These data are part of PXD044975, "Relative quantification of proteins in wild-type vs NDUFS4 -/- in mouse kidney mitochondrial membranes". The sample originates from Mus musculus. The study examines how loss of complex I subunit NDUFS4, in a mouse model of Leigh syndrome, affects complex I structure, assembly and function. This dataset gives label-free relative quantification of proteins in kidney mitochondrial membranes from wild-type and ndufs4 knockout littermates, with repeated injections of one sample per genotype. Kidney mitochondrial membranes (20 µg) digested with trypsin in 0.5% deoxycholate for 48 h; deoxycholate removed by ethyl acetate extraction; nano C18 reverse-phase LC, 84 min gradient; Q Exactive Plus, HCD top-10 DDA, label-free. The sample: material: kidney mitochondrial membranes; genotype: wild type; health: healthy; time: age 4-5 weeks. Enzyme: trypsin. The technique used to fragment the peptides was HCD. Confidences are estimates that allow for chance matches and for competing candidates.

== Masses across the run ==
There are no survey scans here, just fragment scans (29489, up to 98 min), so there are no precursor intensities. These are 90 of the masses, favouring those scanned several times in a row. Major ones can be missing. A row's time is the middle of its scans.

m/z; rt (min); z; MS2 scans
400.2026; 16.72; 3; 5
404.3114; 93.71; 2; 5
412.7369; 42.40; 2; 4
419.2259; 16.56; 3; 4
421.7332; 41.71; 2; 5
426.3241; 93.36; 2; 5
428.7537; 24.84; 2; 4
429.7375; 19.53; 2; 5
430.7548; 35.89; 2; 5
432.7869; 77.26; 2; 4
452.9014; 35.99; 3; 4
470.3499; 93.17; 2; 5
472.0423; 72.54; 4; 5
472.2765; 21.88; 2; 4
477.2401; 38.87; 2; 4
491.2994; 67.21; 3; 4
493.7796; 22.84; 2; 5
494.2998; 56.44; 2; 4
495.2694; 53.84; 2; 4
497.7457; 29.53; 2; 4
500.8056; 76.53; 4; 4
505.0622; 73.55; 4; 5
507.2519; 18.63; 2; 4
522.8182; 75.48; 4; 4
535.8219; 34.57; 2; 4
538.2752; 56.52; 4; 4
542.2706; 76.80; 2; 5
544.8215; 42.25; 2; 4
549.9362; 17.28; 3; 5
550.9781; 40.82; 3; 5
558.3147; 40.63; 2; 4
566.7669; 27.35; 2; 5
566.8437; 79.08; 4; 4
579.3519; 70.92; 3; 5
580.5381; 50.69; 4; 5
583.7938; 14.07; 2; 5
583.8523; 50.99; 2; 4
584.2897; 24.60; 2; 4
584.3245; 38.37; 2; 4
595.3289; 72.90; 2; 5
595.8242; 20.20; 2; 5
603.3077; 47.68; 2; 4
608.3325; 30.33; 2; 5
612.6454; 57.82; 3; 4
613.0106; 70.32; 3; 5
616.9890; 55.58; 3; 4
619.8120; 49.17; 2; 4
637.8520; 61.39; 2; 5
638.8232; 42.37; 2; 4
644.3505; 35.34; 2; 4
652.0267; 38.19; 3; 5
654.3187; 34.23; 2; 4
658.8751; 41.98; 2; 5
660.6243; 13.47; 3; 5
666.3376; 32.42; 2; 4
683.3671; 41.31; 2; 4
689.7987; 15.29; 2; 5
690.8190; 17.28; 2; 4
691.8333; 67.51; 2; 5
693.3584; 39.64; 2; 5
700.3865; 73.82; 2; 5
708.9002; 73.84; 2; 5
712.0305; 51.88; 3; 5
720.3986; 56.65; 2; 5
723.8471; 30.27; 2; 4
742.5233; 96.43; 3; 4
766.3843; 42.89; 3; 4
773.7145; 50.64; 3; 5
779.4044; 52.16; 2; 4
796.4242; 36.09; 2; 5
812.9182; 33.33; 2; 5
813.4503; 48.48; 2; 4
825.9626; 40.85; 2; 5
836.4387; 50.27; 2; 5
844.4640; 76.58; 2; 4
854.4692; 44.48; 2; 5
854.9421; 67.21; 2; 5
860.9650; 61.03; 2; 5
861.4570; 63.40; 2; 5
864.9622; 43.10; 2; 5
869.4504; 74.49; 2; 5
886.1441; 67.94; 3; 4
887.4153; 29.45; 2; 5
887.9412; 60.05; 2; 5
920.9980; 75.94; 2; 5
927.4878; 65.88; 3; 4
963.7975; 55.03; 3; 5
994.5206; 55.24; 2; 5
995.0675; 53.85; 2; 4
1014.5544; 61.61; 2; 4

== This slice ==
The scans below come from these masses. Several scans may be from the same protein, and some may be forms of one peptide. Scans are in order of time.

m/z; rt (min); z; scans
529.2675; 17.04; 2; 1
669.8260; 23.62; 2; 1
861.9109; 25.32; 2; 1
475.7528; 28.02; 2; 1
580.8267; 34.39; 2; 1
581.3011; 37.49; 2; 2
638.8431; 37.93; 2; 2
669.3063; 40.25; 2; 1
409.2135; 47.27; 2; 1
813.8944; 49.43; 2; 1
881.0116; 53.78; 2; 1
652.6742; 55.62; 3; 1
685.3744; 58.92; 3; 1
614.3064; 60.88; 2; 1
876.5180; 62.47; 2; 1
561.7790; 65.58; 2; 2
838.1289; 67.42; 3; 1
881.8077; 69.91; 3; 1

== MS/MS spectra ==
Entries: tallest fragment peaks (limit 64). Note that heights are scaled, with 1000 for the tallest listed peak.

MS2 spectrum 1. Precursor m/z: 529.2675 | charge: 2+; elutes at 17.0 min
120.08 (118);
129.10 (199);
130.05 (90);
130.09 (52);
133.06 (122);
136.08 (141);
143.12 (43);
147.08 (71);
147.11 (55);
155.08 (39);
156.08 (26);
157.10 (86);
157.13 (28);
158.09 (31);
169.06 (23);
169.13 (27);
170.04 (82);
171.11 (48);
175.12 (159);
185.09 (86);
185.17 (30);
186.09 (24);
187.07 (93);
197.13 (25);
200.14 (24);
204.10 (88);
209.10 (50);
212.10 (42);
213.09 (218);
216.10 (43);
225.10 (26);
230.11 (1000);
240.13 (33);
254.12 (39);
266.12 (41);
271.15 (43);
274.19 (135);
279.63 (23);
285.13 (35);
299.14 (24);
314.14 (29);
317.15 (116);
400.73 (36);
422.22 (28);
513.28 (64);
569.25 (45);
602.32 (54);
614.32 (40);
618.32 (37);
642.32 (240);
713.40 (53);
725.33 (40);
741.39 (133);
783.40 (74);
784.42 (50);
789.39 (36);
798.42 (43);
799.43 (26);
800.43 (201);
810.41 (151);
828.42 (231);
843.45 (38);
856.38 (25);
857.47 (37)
Peptide candidates:
1) NRLEEVSPN: 0.99
Assigned peaks: y1+ 133.06; int(SP-CO) 157.10; int(SP) 185.09; y2-H2O+ 212.10; y2-NH3+ 213.09; y2+ 230.11; b2-NH3+ 254.12; b2+ 271.15; y3-H2O+ 299.14; y3+ 317.15; b4+ 513.28; a5+ 614.32; b5+ 642.32; a6+ 713.40; b6+ 741.39; a7+ 800.43; b7-H2O+ 810.41; b7+ 828.42

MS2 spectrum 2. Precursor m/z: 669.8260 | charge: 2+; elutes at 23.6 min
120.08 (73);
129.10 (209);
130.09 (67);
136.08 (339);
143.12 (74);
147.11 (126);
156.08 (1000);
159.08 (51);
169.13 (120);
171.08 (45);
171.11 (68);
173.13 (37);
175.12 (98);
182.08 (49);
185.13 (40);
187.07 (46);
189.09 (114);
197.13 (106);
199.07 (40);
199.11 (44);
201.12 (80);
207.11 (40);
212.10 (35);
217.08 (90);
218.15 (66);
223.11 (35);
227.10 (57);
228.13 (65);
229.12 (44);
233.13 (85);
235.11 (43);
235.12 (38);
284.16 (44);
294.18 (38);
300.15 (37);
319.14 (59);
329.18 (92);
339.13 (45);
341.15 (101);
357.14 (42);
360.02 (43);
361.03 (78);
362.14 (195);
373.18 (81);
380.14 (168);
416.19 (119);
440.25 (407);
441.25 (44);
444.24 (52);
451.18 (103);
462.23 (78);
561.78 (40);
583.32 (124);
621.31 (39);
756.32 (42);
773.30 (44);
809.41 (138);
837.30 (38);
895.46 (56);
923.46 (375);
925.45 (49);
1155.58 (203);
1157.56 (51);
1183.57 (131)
Peptide candidates:
1) TDRPLPENPYH: 0.99
Assigned peaks: imm Y 136.08; y1+ 156.08; a2+ 189.09; b2-H2O+ 199.07; int(PE-CO) 199.11; int(NP) 212.10; b2+ 217.08; int(PE) 227.10; y2+ 319.14; int(PEN) 341.15; b3+ 373.18; y3+ 416.19; b8++ 462.23; y9++ 561.78; b5+ 583.32; y6+ 756.32; b7+ 809.41; a8+ 895.46; b8+ 923.46; a10+ 1155.58; b10+ 1183.57

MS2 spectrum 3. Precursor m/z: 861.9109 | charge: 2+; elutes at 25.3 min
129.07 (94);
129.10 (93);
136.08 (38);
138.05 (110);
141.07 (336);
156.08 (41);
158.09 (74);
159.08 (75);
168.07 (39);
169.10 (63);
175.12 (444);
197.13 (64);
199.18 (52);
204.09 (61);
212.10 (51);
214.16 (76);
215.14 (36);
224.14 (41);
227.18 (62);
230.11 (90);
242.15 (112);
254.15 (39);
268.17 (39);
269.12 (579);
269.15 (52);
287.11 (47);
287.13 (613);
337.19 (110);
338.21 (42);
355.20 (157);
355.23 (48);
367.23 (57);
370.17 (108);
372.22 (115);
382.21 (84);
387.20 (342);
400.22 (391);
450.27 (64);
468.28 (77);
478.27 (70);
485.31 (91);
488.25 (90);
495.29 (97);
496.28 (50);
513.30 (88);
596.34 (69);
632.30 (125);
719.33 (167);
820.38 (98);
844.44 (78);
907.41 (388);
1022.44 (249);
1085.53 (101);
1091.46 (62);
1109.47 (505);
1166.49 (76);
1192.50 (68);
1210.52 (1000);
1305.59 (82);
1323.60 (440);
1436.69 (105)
Peptide candidates:
1) GTQLLTSDSTSGSTPDR: 0.99
Assigned peaks: b2-H2O+ 141.07; y1-NH3+ 158.09; b2+ 159.08; y1+ 175.12; int(LT-H2O) 197.13; int(LL-CO) 199.18; int(TQ-H2O) 212.10; int(QL-CO) 214.16; int(LT) 215.14; int(LL) 227.18; int(TQ) 230.11; int(QL) 242.15; b3-H2O+ 269.12; b3+ 287.13; int(QLL) 355.23; y3-NH3+ 370.17; a4+ 372.22; b4-H2O+ 382.21; y3+ 387.20; b4+ 400.22; a5+ 485.31; y4+ 488.25; b5-H2O+ 495.29; b5-NH3+ 496.28; b5+ 513.30; b6-H2O+ 596.34; y6+ 632.30; y7+ 719.33; y8+ 820.38; y9+ 907.41; y10+ 1022.44; y11-H2O+ 1091.46; y11+ 1109.47; y12-H2O+ 1192.50; y12+ 1210.52; y13-H2O+ 1305.59; y13+ 1323.60; y14+ 1436.69

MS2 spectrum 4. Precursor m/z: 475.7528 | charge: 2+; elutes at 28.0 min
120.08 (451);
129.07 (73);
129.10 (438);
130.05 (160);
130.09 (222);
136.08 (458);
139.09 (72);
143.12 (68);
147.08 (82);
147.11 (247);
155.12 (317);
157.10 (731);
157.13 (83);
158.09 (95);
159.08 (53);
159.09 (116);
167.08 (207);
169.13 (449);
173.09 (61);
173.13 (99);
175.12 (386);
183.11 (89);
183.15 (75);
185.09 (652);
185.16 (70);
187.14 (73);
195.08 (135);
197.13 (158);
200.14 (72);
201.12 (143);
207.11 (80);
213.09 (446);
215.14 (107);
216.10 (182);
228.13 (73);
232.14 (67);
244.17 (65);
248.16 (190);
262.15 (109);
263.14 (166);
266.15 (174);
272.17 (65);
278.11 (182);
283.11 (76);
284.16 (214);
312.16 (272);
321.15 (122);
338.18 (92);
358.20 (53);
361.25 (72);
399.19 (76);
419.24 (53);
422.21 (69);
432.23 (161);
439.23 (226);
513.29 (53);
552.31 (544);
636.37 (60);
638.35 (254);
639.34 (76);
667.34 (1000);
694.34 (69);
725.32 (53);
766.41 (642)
Peptide candidates:
1) SPVDLTYR: 0.99
Assigned peaks: imm Y 136.08; a2+ 157.10; y1-NH3+ 158.09; b2-H2O+ 167.08; int(PV-CO) 169.13; y1+ 175.12; b2+ 185.09; int(LT-CO) 187.14; int(PV) 197.13; int(LT) 215.14; b3-H2O+ 266.15; b3+ 284.16; int(PVD) 312.16; y2-NH3+ 321.15; y2+ 338.18; b4+ 399.19; y3-NH3+ 422.21; y7++ 432.23; y3+ 439.23; y4+ 552.31; y5+ 667.34; y6+ 766.41

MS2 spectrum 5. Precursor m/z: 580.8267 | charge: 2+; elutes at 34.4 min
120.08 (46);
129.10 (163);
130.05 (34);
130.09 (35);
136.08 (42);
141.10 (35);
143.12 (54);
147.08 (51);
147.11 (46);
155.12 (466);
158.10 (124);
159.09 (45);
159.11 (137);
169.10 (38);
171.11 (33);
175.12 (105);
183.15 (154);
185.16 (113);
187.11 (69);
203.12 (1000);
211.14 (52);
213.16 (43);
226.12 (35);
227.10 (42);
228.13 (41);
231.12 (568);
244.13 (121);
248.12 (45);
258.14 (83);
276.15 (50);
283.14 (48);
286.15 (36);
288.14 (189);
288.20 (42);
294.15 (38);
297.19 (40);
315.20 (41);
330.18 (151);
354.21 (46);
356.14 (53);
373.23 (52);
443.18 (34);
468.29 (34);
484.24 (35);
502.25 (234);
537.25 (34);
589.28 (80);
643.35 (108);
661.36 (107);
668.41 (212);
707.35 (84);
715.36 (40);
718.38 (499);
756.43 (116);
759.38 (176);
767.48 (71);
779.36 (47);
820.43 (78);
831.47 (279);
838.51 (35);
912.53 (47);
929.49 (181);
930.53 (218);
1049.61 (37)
Peptide candidates:
1) MVVLGSSALQR: 0.99
Assigned peaks: int(LG-CO) 143.12; int(LG) 171.11; y1+ 175.12; int(VL-CO) 185.16; a2+ 203.12; int(VL) 213.16; b2+ 231.12; int(LGS) 258.14; y2-NH3+ 286.15; b3+ 330.18; y6-H2O+ 643.35; y6+ 661.36; y7+ 718.38; y8+ 831.47; y9-H2O+ 912.53

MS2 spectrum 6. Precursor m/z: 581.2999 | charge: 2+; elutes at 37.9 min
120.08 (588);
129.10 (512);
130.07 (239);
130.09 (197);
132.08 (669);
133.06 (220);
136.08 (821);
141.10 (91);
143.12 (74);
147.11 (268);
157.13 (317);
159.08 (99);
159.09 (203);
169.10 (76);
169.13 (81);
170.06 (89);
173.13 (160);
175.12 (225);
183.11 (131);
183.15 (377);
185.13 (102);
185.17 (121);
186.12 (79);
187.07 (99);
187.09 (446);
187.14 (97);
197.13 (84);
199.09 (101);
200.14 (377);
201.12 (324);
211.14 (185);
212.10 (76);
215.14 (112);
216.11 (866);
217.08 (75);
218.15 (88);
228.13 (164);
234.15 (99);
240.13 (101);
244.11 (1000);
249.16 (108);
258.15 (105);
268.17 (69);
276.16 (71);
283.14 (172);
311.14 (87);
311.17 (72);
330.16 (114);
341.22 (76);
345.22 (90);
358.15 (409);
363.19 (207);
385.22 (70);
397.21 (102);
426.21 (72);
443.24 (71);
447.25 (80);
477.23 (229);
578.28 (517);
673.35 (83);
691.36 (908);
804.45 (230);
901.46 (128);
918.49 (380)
Peptide candidates:
1) GWNILTNSEK: 0.99
Assigned peaks: y1-H2O+ 129.10; y1-NH3+ 130.09; y1+ 147.11; imm W 159.09; int(LT-CO) 187.14; int(LT-H2O) 197.13; int(NI-CO) 200.14; int(LT) 215.14; a2+ 216.11; int(SE) 217.08; int(NI) 228.13; b2+ 244.11; y2-H2O+ 258.15; y2+ 276.16; a3+ 330.16; int(NIL) 341.22; b3+ 358.15; y3+ 363.19; y4+ 477.23; y5+ 578.28; y6-H2O+ 673.35; y6+ 691.36; y7+ 804.45; y8-NH3+ 901.46; y8+ 918.49

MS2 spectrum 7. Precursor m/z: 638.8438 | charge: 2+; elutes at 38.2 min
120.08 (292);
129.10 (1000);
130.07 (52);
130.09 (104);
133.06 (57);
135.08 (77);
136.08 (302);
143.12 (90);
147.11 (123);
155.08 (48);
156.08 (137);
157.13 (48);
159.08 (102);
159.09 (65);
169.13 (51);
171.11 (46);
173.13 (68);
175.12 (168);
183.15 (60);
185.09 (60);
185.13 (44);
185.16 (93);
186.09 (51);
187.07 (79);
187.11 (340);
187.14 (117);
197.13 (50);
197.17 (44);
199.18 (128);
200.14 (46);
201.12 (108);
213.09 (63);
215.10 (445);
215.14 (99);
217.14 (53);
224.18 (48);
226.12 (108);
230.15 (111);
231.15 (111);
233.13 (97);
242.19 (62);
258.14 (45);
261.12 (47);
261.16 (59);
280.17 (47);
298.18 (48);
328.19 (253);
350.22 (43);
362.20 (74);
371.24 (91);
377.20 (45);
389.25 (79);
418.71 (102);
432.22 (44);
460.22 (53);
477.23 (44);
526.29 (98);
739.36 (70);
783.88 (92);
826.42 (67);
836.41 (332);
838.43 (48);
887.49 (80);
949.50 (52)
Peptide candidates:
1) DVILPGAAYTEK: 0.99
Assigned peaks: y1-H2O+ 129.10; y1-NH3+ 130.09; imm Y 136.08; y1+ 147.11; a2+ 187.11; b2+ 215.10; int(PGA) 226.12; y2-H2O+ 258.14; b3+ 328.19; y3+ 377.20; y8++ 418.71; int(PGAAY) 460.22; y7+ 739.36; y8+ 836.41; y9+ 949.50

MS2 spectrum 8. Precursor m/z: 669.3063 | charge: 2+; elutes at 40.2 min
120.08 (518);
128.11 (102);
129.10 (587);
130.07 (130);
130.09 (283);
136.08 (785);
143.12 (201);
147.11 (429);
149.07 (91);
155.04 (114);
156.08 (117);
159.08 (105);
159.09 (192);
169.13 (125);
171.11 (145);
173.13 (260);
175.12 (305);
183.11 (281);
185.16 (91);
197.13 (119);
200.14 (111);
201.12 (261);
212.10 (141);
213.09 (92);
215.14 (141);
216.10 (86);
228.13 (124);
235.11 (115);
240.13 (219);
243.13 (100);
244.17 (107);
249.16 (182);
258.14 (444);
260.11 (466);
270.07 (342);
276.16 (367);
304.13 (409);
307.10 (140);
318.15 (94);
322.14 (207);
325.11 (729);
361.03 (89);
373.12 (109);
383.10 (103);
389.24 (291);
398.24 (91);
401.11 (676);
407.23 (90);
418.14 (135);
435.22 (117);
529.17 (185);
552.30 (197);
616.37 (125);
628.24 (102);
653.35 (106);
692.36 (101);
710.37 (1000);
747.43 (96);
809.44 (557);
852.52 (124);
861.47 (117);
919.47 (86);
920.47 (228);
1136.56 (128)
Peptide candidates:
1) GN[Ammonia-loss]DMQVGTYIEK: 0.70
Assigned peaks: y1-H2O+ 129.10; y1-NH3+ 130.09; imm Y 136.08; y1+ 147.11; b2+ 155.04; int(GT) 159.08; int(QV-CO) 200.14; int(QV) 228.13; y2-H2O+ 258.14; int(MQ) 260.11; b3+ 270.07; y2+ 276.16; int(GTY-H2O) 304.13; int(GTY) 322.14; a4+ 373.12; b4-H2O+ 383.10; y3+ 389.24; b4+ 401.11; int(GTYI) 435.22; b5+ 529.17; y4+ 552.30; b6+ 628.24; y5+ 653.35; y6-H2O+ 692.36; y6+ 710.37; y7+ 809.44; y8-NH3+ 920.47

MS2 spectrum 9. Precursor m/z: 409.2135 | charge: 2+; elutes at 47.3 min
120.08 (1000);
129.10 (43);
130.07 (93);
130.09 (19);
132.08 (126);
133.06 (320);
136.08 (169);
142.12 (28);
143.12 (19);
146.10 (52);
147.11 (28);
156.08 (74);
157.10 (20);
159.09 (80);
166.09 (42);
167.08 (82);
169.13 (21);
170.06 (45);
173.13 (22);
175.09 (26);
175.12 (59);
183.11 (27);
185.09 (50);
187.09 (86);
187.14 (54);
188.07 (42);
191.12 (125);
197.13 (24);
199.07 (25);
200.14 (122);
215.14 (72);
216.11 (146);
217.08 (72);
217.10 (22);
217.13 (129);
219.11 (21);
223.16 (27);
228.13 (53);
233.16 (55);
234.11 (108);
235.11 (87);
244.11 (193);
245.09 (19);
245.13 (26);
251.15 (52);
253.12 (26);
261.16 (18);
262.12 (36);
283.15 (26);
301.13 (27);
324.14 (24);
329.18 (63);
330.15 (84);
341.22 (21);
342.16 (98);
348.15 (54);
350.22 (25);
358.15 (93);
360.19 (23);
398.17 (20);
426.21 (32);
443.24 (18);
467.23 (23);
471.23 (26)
Relative to scan 6, the neutral mass is about 344.17 Da lighter. Shared peaks include that scan's b2+ and b3+. Moved by the same mass: that scan's y4+ to 133.06 (y1+ here), y5+ to 234.11 (y2+ here).
Peptide candidates:
1) GWNILTN: 0.95
Assigned peaks: y1+ 133.06; imm W 159.09; a2+ 216.11; y2-NH3+ 217.08; y2+ 234.11; b2+ 244.11; y3-H2O+ 329.18; int(NIL) 341.22; b3+ 358.15; a4+ 443.24; b4+ 471.23

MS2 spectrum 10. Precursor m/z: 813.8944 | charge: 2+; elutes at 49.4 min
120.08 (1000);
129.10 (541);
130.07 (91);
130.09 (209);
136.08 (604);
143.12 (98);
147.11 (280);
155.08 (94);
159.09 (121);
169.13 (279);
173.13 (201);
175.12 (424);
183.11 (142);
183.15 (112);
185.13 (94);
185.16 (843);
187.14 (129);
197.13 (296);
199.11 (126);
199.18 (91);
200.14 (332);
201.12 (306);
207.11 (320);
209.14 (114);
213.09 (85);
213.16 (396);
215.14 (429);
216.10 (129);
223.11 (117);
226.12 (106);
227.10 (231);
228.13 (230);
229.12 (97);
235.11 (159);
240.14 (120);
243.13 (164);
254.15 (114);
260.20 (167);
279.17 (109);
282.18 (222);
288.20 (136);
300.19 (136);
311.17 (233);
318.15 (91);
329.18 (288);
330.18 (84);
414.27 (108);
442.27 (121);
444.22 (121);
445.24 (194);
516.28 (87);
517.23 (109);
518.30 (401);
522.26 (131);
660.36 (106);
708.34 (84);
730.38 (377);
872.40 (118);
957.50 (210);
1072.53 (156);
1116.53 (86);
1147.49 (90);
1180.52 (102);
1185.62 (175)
Peptide candidates:
1) VLSFTEQNWM[Oxidation]DLK: 0.99
Assigned peaks: imm F 120.08; y1-H2O+ 129.10; y1-NH3+ 130.09; y1+ 147.11; imm W 159.09; a2+ 185.16; b2+ 213.16; y2+ 260.20; b3-H2O+ 282.18; b3+ 300.19; y4+ 522.26; y5+ 708.34; y9-CH4SO+ 1116.53; y9+ 1180.52

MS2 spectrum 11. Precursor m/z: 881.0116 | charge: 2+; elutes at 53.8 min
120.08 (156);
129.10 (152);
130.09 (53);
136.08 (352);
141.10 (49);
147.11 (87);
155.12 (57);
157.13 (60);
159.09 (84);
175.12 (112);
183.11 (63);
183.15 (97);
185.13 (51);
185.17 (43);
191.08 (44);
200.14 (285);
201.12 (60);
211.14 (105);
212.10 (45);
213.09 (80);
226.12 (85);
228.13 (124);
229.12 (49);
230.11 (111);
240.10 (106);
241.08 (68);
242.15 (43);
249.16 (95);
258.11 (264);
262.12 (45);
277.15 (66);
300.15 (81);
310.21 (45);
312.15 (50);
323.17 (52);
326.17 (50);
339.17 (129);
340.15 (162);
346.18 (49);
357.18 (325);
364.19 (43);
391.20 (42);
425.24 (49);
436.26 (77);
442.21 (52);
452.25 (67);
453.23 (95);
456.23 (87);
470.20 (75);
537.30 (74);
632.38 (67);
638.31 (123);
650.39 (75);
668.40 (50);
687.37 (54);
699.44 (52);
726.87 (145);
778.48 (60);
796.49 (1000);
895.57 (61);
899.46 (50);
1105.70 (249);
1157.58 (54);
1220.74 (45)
Peptide candidates:
1) QEVLADPLVPPQLTIK: 0.99
Assigned peaks: y1-H2O+ 129.10; y1-NH3+ 130.09; y1+ 147.11; int(LA-CO) 157.13; int(PL-CO) 183.15; int(LA) 185.13; int(EV-CO) 201.12; int(PL) 211.14; int(DP) 213.09; int(PQ) 226.12; int(EV) 229.12; a2+ 230.11; b2-H2O+ 240.10; b2-NH3+ 241.08; int(QL) 242.15; b2+ 258.11; int(LAD) 300.15; int(PLV) 310.21; int(PPQ) 323.17; int(DPL) 326.17; b3-H2O+ 339.17; b3-NH3+ 340.15; b3+ 357.18; int(DPLV) 425.24; int(PPQL) 436.26; b4-H2O+ 452.25; b4-NH3+ 453.23; int(PPQLT) 537.30; int(PLVPPQ) 632.38; b6-H2O+ 638.31; int(PPQLTI) 650.39; y6+ 699.44; y7-H2O+ 778.48; y7+ 796.49; y8+ 895.57; y10+ 1105.70; y11+ 1220.74

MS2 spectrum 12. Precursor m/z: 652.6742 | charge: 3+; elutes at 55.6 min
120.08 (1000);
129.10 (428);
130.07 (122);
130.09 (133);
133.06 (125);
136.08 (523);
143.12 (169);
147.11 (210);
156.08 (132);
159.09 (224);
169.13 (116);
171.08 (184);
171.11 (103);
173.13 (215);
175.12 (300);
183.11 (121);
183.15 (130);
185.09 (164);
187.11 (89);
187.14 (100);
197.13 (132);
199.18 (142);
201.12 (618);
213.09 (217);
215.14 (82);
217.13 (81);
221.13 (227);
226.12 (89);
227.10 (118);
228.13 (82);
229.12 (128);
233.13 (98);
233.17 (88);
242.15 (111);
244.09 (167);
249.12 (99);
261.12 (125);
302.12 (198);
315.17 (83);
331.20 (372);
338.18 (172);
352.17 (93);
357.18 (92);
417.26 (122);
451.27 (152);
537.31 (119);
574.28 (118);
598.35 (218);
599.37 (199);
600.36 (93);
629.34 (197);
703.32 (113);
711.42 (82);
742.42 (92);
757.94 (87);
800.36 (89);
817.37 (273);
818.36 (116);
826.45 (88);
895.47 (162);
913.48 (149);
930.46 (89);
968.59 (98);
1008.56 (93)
Peptide candidates:
1) SIHLFIDSLLNEENPSK: 0.99
Assigned peaks: imm F 120.08; y1-H2O+ 129.10; y1-NH3+ 130.09; y1+ 147.11; a2+ 173.13; b2-H2O+ 183.11; b2+ 201.12; b4-H2O++ 217.13; y3+ 331.20; b3+ 338.18; y6++ 352.17; int(LNE) 357.18; b4+ 451.27; y5+ 574.28; y6+ 703.32; b6+ 711.42; y7+ 817.37; b7+ 826.45; b8-H2O+ 895.47; b8+ 913.48; y8+ 930.46; b9-H2O+ 1008.56

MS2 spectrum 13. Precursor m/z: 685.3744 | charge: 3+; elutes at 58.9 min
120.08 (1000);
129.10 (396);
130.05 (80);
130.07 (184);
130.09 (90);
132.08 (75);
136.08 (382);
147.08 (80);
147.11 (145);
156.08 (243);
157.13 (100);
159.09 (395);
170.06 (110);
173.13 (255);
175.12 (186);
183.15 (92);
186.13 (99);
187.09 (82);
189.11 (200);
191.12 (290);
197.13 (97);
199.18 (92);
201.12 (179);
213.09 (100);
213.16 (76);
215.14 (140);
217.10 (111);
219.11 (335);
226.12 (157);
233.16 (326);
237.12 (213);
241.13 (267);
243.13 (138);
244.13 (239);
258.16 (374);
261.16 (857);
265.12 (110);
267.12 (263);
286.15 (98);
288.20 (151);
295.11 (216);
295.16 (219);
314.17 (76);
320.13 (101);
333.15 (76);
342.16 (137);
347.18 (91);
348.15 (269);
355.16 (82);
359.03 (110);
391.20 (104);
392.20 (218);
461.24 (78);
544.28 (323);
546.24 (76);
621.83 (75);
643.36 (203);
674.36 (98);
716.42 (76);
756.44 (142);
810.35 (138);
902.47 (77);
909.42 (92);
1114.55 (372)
Peptide candidates:
1) TTIAGVEEADVVLLVGTNPR: 0.60
Assigned peaks: y1+ 175.12; y5+ 544.28; y6+ 643.36; y7+ 756.44

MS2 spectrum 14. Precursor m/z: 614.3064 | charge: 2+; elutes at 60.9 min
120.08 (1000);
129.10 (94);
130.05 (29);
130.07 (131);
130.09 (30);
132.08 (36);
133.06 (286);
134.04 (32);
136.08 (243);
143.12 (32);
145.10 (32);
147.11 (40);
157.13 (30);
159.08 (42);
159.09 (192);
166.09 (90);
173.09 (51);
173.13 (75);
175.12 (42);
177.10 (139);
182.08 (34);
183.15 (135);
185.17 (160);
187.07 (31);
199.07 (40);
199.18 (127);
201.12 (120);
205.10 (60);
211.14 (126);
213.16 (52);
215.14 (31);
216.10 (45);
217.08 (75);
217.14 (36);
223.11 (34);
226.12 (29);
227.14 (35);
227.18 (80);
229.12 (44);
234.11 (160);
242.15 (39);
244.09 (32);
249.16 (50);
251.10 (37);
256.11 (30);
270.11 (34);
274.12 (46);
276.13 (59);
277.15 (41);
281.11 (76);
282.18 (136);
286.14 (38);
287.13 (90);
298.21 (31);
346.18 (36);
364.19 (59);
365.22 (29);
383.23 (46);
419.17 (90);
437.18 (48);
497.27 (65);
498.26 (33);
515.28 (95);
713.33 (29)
Peptide candidates:
1) WSYLYPLATN: 0.99
Assigned peaks: y1+ 133.06; imm Y 136.08; imm W 159.09; y2-H2O+ 216.10; y2-NH3+ 217.08; y2+ 234.11; b2-H2O+ 256.11; b2+ 274.12; int(PLA) 282.18; y3-H2O+ 287.13; int(PLAT) 383.23; b3-H2O+ 419.17; b3+ 437.18; y5-H2O+ 497.27; y5+ 515.28; b5+ 713.33

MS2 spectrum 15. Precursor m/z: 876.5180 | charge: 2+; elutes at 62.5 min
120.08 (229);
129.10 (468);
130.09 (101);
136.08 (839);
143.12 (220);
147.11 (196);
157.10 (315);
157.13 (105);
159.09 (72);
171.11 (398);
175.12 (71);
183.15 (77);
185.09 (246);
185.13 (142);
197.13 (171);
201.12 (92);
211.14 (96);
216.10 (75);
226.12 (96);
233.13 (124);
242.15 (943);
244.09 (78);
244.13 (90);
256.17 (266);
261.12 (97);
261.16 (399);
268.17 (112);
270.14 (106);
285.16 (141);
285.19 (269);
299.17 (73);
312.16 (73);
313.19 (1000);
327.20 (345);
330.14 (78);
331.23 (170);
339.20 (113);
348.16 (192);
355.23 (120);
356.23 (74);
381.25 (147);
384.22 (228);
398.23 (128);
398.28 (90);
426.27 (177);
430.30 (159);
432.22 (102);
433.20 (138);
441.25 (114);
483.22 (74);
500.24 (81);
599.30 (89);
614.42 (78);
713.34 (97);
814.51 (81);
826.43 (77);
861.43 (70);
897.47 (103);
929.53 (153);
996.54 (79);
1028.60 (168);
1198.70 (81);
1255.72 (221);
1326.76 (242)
Peptide candidates:
1) AVAAIAGGLVDAEALVALK: 0.99
Assigned peaks: y1-H2O+ 129.10; y1-NH3+ 130.09; a2+ 143.12; y1+ 147.11; b2+ 171.11; b3+ 242.15; int(AAI) 256.17; a4+ 285.19; int(IAGG) 299.17; b4+ 313.19; int(AAIA) 327.20; y3+ 331.23; int(VAAI) 355.23; a5+ 398.28; b5+ 426.27; y4+ 430.30; y6+ 614.42; y8+ 814.51; y9+ 929.53; y10+ 1028.60; y12+ 1198.70; y13+ 1255.72; y14+ 1326.76

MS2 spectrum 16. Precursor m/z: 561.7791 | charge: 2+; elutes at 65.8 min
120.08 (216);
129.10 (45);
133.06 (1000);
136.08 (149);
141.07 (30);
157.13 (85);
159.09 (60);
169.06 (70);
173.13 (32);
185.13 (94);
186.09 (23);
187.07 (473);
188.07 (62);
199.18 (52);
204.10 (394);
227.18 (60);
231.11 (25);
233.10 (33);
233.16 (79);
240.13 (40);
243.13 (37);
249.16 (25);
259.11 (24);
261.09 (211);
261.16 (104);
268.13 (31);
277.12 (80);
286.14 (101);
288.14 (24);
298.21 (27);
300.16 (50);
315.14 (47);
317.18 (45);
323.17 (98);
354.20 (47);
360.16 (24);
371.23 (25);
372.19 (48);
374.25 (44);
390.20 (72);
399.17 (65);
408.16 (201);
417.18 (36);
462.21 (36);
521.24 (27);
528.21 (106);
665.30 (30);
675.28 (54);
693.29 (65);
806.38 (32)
Peptide candidates:
1) EGVMEFLLAN: 0.99
Assigned peaks: imm F 120.08; y1+ 133.06; int(LA-CO) 157.13; b2-H2O+ 169.06; int(LA) 185.13; y2-H2O+ 186.09; b2+ 187.07; int(LL-CO) 199.18; y2+ 204.10; int(LL) 227.18; int(VM) 231.11; int(ME-CO) 233.10; int(FL-CO) 233.16; int(EF-H2O) 259.11; int(ME) 261.09; int(FL) 261.16; b3-H2O+ 268.13; int(EF) 277.12; b3+ 286.14; int(GVM) 288.14; int(LLA) 298.21; y3-NH3+ 300.16; y3+ 317.18; int(VME) 360.16; int(EFL-H2O) 372.19; int(FLL) 374.25; int(EFL) 390.20; b4-H2O+ 399.17; int(MEF) 408.16; b4+ 417.18; int(MEFL) 521.24; b5-H2O+ 528.21; a6+ 665.30; b6-H2O+ 675.28; b6+ 693.29; b7+ 806.38

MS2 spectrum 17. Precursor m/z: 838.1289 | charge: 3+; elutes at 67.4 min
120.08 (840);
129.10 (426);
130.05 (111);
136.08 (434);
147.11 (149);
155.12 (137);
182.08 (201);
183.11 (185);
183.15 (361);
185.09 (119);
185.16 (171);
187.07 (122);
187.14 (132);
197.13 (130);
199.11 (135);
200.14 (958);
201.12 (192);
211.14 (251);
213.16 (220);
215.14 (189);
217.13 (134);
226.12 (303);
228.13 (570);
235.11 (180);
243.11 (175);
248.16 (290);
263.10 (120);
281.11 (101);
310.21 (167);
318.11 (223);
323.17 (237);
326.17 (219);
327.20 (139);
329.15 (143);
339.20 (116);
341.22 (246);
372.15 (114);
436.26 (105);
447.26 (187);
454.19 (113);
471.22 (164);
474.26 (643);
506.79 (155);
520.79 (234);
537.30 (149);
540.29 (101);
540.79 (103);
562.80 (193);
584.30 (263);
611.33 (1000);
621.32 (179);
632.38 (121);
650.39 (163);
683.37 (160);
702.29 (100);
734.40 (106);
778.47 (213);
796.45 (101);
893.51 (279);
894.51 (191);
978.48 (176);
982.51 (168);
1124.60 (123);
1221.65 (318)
Peptide candidates:
1) LVNQEVLADPLVPPQLTIKDFY: 0.90
Assigned peaks: imm F 120.08; imm Y 136.08; y1+ 182.08; a2+ 185.16; b2+ 213.16; int(PLV) 310.21; int(PPQ) 323.17; int(DPL) 326.17; b3+ 327.20; y2+ 329.15; int(PQL) 339.20; int(NQE) 372.15; int(PPQL) 436.26; int(VNQE) 471.22; int(PPQLT) 537.30; y9++ 562.80; b5+ 584.30; y10++ 611.33; int(PLVPPQ) 632.38; int(PPQLTI) 650.39; b6+ 683.37; b7+ 796.45; b9+ 982.51; y9+ 1124.60; y10+ 1221.65

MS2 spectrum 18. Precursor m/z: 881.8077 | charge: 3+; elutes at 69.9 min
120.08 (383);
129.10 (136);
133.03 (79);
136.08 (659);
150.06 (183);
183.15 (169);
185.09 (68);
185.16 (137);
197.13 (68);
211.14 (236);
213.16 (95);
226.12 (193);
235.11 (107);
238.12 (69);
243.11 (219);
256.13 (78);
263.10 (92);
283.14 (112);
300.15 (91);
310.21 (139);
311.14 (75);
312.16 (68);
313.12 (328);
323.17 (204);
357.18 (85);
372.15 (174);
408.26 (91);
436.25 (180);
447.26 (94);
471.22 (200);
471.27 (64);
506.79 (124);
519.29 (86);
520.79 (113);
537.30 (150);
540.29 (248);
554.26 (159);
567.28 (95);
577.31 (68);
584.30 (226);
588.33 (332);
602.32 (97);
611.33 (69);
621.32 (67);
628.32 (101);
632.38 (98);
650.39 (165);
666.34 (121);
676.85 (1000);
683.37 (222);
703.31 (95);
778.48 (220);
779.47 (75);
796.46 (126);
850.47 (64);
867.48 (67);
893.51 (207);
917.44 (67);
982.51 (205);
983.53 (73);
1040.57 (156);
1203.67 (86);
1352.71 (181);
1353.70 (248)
Compared with scan 17, this peptide measures about 131.04 Da heavier. Shared peaks include scan 17's b2+, b5+, b6+, b7+ and b9+. Shifted by that mass, divided by the ion's charge: scan 17's y1+ to 313.12 (y2+ here), y9++ to 628.32 (y10++ here), y10+ to 1352.71 (y11+ here), y10++ to 676.85 (y11++ here).
Peptide candidates:
1) LVNQEVLADPLVPPQLTIKDFYM: 0.99
Assigned peaks: imm F 120.08; imm Y 136.08; y1+ 150.06; int(PL-CO) 183.15; a2+ 185.16; int(VP) 197.13; int(PL) 211.14; b2+ 213.16; int(PQ) 226.12; int(DF-CO) 235.11; int(NQ) 243.11; int(DF) 263.10; int(FY-CO) 283.14; int(LAD) 300.15; int(PLV) 310.21; int(FY) 311.14; y2+ 313.12; int(PPQ) 323.17; int(QEV) 357.18; int(NQE) 372.15; int(PPQL) 436.25; int(VNQE) 471.22; int(PPQLT) 537.30; int(KDFY) 554.26; b5-NH3+ 567.28; b5+ 584.30; y10++ 628.32; int(PLVPPQ) 632.38; b6-NH3+ 666.34; y11++ 676.85; b6+ 683.37; y5+ 703.31; b7+ 796.46; b8-NH3+ 850.47; b8+ 867.48; y7+ 917.44; b9+ 982.51; y11+ 1352.71

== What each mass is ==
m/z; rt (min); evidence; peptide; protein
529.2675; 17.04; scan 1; NRLEEVSPN; Ndufs1
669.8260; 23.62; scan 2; TDRPLPENPYH; Ndufa8
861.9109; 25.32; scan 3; GTQLLTSDSTSGSTPDR; Susd2
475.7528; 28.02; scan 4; SPVDLTYR; Ndufs1
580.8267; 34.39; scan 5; MVVLGSSALQR; Ndufs1
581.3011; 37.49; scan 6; GWNILTNSEK; Ndufs1
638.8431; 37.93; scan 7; DVILPGAAYTEK; Ndufs1
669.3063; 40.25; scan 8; GN[Ammonia-loss]DMQVGTYIEK (uncertain); Ndufs1, if the peptide is right
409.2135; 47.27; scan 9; GWNILTN; Ndufs1
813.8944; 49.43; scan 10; VLSFTEQNWM[Oxidation]DLK; Susd2
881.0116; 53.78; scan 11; QEVLADPLVPPQLTIK; Ndufs1
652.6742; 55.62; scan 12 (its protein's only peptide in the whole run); SIHLFIDSLLNEENPSK; Lpl (rests on one peptide)
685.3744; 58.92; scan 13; TTIAGVEEADVVLLVGTNPR (uncertain); Ndufs1, if the peptide is right
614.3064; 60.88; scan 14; WSYLYPLATN; Susd2
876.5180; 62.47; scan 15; AVAAIAGGLVDAEALVALK; Ndufs1
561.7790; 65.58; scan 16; EGVMEFLLAN; Ndufs1
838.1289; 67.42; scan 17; LVNQEVLADPLVPPQLTIKDFY; Ndufs1
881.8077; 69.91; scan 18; LVNQEVLADPLVPPQLTIKDFYM; Ndufs1

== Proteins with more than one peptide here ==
- Scans 1, 4, 5, 6, 7, 9, 11, 15, 16, 17 and 18: 11 peptides of NADH-ubiquinone oxidoreductase 75 kDa subunit, mitochondrial (Ndufs1, Q91VD9). These scans cover residues 99-108, 114-123, 337-355, 434-441, 473-483, 581-592, 644-652 and 674-696 of its 727 residues. Scans 8 and 13 may belong here too.
- Scans 3, 10 and 14: 3 peptides of Sushi domain-containing protein 2 (Susd2, Q9DBX3). These scans cover residues 211-220, 369-385 and 532-544 of its 820 residues.